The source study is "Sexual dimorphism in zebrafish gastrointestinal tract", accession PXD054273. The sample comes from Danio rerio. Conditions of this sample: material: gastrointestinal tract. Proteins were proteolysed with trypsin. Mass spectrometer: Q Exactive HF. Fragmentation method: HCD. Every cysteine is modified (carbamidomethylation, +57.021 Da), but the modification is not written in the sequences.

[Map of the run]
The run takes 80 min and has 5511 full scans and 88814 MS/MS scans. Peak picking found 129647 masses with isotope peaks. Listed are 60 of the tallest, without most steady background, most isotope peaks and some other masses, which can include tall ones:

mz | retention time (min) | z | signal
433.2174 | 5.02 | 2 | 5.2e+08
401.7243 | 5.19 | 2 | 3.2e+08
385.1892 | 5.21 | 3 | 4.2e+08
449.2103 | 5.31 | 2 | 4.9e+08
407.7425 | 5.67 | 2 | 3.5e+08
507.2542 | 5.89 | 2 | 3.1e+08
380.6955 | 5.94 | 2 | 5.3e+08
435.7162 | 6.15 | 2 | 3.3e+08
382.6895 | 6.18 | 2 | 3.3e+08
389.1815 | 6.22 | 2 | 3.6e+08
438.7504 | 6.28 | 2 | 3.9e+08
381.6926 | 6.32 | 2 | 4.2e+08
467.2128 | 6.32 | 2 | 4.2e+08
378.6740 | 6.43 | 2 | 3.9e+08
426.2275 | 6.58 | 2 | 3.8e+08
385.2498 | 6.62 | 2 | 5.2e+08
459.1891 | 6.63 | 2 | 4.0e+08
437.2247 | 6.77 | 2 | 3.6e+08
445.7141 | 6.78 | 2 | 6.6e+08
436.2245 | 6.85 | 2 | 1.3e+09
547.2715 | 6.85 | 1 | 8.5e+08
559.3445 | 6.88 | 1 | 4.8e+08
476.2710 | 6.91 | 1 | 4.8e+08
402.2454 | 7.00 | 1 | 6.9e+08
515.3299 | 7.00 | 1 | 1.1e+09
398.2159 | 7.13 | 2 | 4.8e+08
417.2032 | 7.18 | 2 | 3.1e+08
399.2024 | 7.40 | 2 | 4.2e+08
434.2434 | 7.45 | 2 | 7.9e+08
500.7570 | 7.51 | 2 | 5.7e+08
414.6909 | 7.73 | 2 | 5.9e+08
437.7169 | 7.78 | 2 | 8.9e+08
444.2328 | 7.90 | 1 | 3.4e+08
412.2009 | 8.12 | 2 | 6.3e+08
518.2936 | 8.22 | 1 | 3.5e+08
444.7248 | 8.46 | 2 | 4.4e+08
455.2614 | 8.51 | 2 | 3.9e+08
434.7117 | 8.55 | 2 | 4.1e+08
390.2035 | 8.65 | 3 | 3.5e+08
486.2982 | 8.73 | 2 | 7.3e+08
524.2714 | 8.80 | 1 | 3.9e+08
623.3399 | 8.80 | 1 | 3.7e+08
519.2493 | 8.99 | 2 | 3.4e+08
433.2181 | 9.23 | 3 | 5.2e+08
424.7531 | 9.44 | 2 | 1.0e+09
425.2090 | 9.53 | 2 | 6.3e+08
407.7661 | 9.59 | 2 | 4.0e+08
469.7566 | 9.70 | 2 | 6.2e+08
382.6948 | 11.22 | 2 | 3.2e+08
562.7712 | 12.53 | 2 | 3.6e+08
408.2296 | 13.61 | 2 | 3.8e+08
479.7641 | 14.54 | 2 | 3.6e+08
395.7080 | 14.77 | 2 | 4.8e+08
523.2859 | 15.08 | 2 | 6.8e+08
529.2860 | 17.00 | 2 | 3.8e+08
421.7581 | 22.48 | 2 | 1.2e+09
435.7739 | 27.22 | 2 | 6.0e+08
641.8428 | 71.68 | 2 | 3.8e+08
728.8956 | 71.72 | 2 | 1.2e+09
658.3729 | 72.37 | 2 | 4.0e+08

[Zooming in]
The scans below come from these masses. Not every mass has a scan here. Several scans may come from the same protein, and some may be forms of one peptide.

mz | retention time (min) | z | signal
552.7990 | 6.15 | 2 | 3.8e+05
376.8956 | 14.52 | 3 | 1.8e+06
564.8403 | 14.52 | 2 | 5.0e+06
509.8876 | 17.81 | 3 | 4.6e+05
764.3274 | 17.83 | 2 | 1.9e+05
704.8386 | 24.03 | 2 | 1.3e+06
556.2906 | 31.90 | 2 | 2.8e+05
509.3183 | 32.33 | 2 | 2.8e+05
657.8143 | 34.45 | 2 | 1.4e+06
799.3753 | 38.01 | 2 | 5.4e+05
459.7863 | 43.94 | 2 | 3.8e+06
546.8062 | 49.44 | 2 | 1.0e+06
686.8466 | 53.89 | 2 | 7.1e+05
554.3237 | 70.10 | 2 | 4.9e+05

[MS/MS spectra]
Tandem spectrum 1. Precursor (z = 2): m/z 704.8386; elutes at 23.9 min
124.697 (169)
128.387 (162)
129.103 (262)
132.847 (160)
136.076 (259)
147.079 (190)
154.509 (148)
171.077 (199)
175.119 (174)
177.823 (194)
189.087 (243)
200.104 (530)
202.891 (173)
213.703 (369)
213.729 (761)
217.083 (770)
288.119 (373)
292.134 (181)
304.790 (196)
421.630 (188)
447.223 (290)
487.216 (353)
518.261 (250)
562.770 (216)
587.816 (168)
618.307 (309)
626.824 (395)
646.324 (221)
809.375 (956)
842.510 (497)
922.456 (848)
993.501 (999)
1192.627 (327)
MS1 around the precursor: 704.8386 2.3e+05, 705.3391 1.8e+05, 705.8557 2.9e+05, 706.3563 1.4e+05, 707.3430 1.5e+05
Top candidate: TDAQALYQAGENK
Est. probability: 0.99
Other contenders: n/a
Fragment assignments: 129.103 y1-H2O; 136.076 imm Y; 189.087 a2; 200.104 AQ internal; 217.083 b2; 288.119 b3; 447.223 y4; 487.216 b5; 518.261 y5; 646.324 y6; 809.375 y7; 922.456 y8; 993.501 y9

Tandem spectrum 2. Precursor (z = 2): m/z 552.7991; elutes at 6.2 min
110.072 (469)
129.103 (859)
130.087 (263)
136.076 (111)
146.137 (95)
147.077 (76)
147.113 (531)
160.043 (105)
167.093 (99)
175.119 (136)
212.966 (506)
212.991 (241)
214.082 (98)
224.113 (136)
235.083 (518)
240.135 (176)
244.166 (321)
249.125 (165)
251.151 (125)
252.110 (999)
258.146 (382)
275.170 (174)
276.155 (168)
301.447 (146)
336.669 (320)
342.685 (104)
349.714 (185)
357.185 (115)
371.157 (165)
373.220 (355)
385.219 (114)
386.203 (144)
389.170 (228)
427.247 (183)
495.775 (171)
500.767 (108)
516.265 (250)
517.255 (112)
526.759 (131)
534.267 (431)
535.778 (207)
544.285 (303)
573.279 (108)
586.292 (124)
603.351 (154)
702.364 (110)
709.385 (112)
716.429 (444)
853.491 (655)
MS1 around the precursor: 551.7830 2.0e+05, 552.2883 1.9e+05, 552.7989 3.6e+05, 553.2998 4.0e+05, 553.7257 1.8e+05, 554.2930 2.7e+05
Top candidate: NHHLTVQQK
Est. probability: 0.99
Other contenders: n/a
Fragment assignments: 110.072 imm H; 129.103 y1-H2O; 130.087 y1-NH3; 147.113 y1; 224.113 a2; 235.083 b2-NH3; 251.151 HL internal; 252.110 b2; 258.146 y2-NH3; 275.170 y2; 342.685 b6-H2O++; 349.714 y6-H2O++; 371.157 b3-H2O; 385.219 y3-H2O; 386.203 y3-NH3; 389.170 b3; 427.247 y7++; 495.775 y8++; 544.285 prec-NH3++; 603.351 y5; 702.364 b6; 716.429 y6; 853.491 y7

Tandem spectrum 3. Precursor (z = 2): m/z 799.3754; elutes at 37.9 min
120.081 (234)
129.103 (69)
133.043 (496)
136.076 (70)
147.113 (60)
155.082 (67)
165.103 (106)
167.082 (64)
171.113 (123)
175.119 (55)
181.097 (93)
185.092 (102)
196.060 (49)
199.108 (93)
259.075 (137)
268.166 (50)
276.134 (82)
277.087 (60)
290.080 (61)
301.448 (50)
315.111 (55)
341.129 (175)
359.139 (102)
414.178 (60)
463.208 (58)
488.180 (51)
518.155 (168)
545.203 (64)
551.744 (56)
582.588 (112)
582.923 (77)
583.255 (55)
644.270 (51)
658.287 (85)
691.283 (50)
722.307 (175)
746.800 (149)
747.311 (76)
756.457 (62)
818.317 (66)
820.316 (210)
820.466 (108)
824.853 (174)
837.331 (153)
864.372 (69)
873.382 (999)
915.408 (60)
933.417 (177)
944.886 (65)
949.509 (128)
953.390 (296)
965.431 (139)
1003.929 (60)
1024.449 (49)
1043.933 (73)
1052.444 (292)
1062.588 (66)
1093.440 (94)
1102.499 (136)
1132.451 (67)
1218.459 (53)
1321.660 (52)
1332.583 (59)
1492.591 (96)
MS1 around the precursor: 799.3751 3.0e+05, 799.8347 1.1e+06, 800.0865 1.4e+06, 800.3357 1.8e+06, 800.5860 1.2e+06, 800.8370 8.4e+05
Top candidate: EM(+15.99)SGDLESGM(+15.99)LAVVK
Est. probability: 0.90
Other contenders: n/a
Fragment assignments: 129.103 y1-H2O; 147.113 y1; 259.075 b2-H2O; 277.087 b2; 518.155 b5-H2O; 820.466 y8; 949.509 y9; 1062.588 y10; 1321.660 y13

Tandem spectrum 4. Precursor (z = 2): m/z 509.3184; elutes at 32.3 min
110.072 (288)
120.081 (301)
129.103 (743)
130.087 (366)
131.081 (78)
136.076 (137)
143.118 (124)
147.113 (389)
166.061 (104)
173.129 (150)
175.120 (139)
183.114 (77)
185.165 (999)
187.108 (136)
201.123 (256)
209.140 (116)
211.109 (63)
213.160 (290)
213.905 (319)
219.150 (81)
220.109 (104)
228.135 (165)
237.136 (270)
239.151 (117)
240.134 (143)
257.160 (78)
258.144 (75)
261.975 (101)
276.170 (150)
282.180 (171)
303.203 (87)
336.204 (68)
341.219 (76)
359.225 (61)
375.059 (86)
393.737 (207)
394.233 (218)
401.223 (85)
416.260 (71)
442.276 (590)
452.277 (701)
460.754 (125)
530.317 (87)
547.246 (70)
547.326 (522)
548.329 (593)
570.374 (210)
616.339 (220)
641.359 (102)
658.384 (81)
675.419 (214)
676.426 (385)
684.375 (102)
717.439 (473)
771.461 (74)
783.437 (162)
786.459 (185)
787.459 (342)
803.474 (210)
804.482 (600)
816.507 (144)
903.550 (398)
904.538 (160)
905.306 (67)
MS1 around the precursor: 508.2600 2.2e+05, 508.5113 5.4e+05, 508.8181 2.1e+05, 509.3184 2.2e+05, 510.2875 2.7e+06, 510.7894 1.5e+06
Top candidate: ISVFKPGLR with an M+1 precursor
Est. probability: 0.99
Other contenders: n/a
Fragment assignments: 120.081 imm F; 173.129 a2; 175.120 y1; 183.114 b2-H2O; 201.123 b2; 282.180 b3-H2O; 359.225 y6++; 442.276 y4; 452.277 y8++; 570.374 y5; 717.439 y6; 816.507 y7; 903.550 y8

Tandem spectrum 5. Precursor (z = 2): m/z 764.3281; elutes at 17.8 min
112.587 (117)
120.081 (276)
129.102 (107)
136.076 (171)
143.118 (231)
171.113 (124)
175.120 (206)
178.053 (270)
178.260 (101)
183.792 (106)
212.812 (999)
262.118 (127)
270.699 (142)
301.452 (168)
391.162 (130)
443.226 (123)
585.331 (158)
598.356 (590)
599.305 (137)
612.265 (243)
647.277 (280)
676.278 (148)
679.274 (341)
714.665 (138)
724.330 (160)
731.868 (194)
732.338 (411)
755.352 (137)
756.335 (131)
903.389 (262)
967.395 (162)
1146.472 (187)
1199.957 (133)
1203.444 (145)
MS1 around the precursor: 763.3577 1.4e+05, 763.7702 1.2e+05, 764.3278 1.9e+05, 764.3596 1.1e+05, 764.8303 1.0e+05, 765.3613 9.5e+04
Top candidate: AVFNEYQHM(+15.99)CGR
Est. probability: 0.90
Other contenders: n/a
Fragment assignments: 120.081 imm F; 136.076 imm Y; 143.118 a2; 171.113 b2; 175.120 y1; 391.162 FNE internal; 612.265 y5-CH4SO; 647.277 y10-CH4SO++; 679.274 y10++; 724.330 b6; 903.389 y7-CH4SO; 967.395 y7; 1146.472 y9-CH4SO

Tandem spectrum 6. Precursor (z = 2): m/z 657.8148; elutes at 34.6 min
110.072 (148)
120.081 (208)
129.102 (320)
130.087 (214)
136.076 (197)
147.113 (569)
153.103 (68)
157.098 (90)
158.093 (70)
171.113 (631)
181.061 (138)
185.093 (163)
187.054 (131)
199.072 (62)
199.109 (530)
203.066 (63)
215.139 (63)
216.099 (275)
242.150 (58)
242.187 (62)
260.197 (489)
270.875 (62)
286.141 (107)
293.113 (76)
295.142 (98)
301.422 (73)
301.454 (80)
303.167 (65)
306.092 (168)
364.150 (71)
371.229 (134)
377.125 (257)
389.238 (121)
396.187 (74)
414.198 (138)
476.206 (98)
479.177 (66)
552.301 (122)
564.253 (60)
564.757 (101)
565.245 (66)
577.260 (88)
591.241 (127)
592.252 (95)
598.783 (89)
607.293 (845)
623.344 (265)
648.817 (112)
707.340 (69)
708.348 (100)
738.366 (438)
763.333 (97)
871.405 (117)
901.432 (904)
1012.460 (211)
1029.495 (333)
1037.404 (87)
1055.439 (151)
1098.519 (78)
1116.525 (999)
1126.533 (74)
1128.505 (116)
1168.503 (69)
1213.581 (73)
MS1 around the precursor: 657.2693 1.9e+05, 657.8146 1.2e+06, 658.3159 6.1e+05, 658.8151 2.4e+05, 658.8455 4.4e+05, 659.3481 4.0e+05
Top candidate: TPSQYDAYELK
Est. probability: 0.99
Other contenders: n/a
Fragment assignments: 129.102 y1-H2O; 130.087 y1-NH3; 136.076 imm Y; 147.113 y1; 157.098 PS-CO internal; 171.113 a2; 185.093 PS internal; 199.109 b2; 216.099 SQ internal; 242.187 y2-H2O; 260.197 y2; 286.141 b3; 293.113 YE internal; 303.167 y5-H2O++; 364.150 AYE internal; 371.229 y3-H2O; 389.238 y3; 396.187 b4-H2O; 414.198 b4; 479.177 DAYE internal; 552.301 y4; 577.260 b5; 591.241 PSQYD internal; 598.783 y10-NH3++; 607.293 y10++; 623.344 y5; 648.817 prec-H2O++; 738.366 y6; 763.333 b7; 901.432 y7; 1012.460 y8-NH3; 1029.495 y8; 1037.404 b9-H2O; 1055.439 b9; 1098.519 y9-H2O; 1116.525 y9; 1168.503 b10; 1213.581 y10

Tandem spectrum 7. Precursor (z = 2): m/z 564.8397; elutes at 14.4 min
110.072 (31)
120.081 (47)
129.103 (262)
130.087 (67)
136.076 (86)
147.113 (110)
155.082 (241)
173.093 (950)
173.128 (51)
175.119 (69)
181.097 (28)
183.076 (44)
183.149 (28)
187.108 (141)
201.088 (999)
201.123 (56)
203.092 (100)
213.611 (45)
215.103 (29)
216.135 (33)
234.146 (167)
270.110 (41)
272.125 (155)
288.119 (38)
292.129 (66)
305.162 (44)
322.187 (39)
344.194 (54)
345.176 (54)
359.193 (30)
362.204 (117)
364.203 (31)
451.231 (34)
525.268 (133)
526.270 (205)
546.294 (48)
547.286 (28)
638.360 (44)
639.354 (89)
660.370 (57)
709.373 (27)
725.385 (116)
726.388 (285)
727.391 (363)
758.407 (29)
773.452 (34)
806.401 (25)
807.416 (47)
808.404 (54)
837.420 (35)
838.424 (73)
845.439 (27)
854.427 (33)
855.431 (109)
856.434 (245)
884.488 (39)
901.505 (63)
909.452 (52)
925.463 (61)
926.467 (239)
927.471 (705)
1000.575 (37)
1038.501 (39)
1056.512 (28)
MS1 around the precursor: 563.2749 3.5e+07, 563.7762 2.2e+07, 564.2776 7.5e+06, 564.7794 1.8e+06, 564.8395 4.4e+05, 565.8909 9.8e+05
Top candidate: KVQIGNISAAK
Est. probability: 0.90
Other contenders: n/a
Fragment assignments: 129.103 y1-H2O; 130.087 y1-NH3; 147.113 y1; 201.123 y2-NH3; 359.193 y4-NH3; 660.370 y7; 773.452 y8; 884.488 y9-NH3; 901.505 y9; 1000.575 y10
Probably mixed in: AEAESLYQSK, 2+, precursor 563.28. Ions: 201.088 b2; 234.146 y2; 272.125 b3; 362.204 y3; 525.268 y4; 725.385 y6; 854.427 y7; 925.463 y8

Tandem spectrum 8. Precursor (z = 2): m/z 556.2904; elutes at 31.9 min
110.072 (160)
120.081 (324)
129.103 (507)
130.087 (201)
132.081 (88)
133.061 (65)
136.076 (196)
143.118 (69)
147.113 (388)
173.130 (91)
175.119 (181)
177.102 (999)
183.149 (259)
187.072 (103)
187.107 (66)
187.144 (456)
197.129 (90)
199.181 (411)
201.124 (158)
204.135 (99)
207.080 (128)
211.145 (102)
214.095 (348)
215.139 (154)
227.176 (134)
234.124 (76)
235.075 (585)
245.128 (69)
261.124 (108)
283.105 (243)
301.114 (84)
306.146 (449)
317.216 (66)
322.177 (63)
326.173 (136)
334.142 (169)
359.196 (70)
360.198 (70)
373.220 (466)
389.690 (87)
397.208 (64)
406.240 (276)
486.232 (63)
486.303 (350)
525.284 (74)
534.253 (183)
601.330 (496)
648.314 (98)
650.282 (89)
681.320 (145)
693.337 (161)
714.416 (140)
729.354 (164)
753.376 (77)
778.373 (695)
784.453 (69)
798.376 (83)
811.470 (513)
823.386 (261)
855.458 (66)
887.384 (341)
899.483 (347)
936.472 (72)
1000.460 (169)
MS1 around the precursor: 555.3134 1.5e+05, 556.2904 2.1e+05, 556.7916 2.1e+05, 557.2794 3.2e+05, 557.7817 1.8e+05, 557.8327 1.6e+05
Top candidate: EGNPIDIPTR
Est. probability: 0.99
Other contenders: n/a
Fragment assignments: 175.119 y1; 187.072 b2; 283.105 b3-H2O; 301.114 b3; 326.173 PID internal; 373.220 y3; 406.240 y7++; 486.303 y4; 601.330 y5; 714.416 y6; 811.470 y7

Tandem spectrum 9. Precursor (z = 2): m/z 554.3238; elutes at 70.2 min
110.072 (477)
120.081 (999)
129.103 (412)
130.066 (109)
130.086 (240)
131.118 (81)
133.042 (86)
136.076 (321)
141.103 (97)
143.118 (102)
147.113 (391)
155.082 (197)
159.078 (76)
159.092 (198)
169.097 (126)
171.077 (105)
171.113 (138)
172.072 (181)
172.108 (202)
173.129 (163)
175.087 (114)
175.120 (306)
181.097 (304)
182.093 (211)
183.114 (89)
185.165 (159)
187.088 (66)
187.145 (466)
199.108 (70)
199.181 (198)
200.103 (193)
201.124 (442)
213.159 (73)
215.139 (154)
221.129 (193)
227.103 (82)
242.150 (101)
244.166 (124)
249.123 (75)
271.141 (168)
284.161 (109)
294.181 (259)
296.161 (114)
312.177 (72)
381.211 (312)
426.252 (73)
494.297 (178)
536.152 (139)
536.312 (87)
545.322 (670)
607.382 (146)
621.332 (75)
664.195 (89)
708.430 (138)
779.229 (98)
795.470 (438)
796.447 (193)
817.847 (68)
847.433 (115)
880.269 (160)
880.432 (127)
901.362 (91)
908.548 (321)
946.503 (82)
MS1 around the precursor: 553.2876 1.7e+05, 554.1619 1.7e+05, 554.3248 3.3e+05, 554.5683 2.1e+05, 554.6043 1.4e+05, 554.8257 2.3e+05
Top candidate: QALSTLLSFK
Est. probability: 0.99
Other contenders: n/a
Fragment assignments: 120.081 imm F; 129.103 y1-H2O; 130.086 y1-NH3; 147.113 y1; 172.108 a2; 173.129 LS-CO internal; 182.093 b2-H2O; 183.114 LS-H2O internal; 187.145 TL-CO internal; 200.103 b2; 201.124 LS internal; 215.139 TL internal; 294.181 y2; 296.161 b3-NH3; 381.211 y3; 494.297 y4; 545.322 prec-H2O++; 607.382 y5; 708.430 y6; 795.470 y7; 796.447 b8-H2O; 908.548 y8

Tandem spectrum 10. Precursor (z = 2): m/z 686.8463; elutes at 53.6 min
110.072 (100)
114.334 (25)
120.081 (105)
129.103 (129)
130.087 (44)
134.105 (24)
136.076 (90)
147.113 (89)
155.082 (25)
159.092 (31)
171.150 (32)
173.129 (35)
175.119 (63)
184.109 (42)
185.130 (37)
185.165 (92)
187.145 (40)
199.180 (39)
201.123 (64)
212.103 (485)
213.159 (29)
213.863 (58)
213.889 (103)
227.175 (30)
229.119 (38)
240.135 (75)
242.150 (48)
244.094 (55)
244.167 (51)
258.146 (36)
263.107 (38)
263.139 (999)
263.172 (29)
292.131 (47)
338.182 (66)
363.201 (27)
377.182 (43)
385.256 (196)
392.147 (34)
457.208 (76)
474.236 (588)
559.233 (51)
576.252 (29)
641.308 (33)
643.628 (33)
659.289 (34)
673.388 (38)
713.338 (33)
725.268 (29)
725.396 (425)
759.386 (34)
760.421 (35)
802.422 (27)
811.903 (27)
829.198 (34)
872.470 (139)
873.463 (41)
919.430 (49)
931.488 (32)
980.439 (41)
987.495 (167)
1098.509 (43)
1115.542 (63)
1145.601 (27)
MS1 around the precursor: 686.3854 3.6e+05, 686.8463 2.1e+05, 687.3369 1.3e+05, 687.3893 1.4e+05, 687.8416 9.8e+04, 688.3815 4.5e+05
Top candidate: GSIQDFPGADPLR
Est. probability: 0.99
Other contenders: n/a
Fragment assignments: 120.081 imm F; 175.119 y1; 240.135 b3-H2O; 244.094 GAD internal; 258.146 b3; 363.201 y7++; 385.256 y3; 725.396 y7; 872.470 y8; 987.495 y9; 1098.509 y10-NH3; 1115.542 y10

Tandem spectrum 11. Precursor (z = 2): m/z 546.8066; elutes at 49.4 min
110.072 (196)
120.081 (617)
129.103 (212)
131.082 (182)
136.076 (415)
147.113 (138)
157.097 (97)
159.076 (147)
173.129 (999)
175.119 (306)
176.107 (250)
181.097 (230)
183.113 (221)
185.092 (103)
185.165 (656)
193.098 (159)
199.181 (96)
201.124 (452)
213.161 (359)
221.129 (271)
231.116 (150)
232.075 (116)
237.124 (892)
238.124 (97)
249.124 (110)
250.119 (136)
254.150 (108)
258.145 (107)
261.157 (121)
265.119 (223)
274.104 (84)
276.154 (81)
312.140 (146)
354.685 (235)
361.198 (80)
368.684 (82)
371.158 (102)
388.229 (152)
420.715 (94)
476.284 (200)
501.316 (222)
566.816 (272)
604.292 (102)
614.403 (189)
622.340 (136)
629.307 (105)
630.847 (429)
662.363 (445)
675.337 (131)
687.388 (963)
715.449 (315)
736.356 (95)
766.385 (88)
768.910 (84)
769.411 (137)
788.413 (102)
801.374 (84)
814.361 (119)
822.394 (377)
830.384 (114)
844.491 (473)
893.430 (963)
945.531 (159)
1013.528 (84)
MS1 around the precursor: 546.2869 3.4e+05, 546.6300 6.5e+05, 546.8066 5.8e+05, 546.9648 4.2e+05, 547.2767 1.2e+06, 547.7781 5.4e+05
Top candidate: FTETLINVR
Est. probability: 0.99
Other contenders: n/a
Fragment assignments: 120.081 imm F; 175.119 y1; 221.129 a2; 231.116 b2-H2O; 249.124 b2; 388.229 y3; 501.316 y4; 614.403 y5; 715.449 y6; 844.491 y7; 945.531 y8
Probably mixed in: SIACWTLSR, 2+, precursor 547.28. Ions: 201.124 b2; 476.284 y4; 662.363 y5; 822.394 y6; 893.430 y7

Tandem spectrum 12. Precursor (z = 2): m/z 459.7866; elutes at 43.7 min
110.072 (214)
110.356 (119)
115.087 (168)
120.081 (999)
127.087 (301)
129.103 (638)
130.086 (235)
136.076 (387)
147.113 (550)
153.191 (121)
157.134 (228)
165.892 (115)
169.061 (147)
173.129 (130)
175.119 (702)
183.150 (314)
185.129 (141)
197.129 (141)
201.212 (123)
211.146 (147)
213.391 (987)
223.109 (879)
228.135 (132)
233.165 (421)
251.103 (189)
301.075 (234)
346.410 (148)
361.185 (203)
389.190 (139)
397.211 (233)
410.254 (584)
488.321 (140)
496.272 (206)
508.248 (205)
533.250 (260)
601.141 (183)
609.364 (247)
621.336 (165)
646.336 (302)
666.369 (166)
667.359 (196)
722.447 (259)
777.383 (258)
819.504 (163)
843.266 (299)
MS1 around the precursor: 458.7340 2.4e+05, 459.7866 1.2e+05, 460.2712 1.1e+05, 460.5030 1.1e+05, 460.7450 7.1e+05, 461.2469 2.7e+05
Top candidate: VPLLVSYK
Est. probability: 0.99
Other contenders: n/a
Fragment assignments: 129.103 y1-H2O; 130.086 y1-NH3; 136.076 imm Y; 147.113 y1; 197.129 b2; 397.211 y3; 410.254 y7++; 496.272 y4; 609.364 y5; 722.447 y6; 819.504 y7

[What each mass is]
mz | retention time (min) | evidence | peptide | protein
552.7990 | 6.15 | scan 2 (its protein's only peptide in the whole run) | NHHLTVQQK | mrps31 (rests on one peptide)
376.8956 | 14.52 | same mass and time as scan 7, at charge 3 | KVQIGNISAAK | cct3
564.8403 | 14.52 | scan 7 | KVQIGNISAAK | cct3
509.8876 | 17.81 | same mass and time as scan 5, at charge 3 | AVFNEYQHM(+15.99)CGR | anxa11a
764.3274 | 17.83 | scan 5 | AVFNEYQHM(+15.99)CGR | anxa11a
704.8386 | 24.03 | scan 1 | TDAQALYQAGENK | anxa11a
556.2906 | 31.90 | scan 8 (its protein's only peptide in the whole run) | EGNPIDIPTR | si:ch211-133n4.9 (rests on one peptide)
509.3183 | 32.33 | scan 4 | ISVFKPGLR with an M+1 precursor | ssbp1
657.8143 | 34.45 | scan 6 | TPSQYDAYELK | anxa11a
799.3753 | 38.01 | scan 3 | EM(+15.99)SGDLESGM(+15.99)LAVVK | anxa11a
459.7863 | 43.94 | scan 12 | VPLLVSYK | anxa11a
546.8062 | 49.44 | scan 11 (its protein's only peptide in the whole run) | FTETLINVR | pdk4 (rests on one peptide)
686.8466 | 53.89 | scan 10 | GSIQDFPGADPLR | anxa11a
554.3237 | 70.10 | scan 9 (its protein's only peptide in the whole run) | QALSTLLSFK | utp20 (rests on one peptide)

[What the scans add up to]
- Scans 1, 3, 5, 6, 10 and 12: 6 peptides of Annexin (anxa11a, B8A4V2). These scans cover residues 213-225, 257-264, 293-303, 380-392, 414-425 and 434-448 of its 526 residues.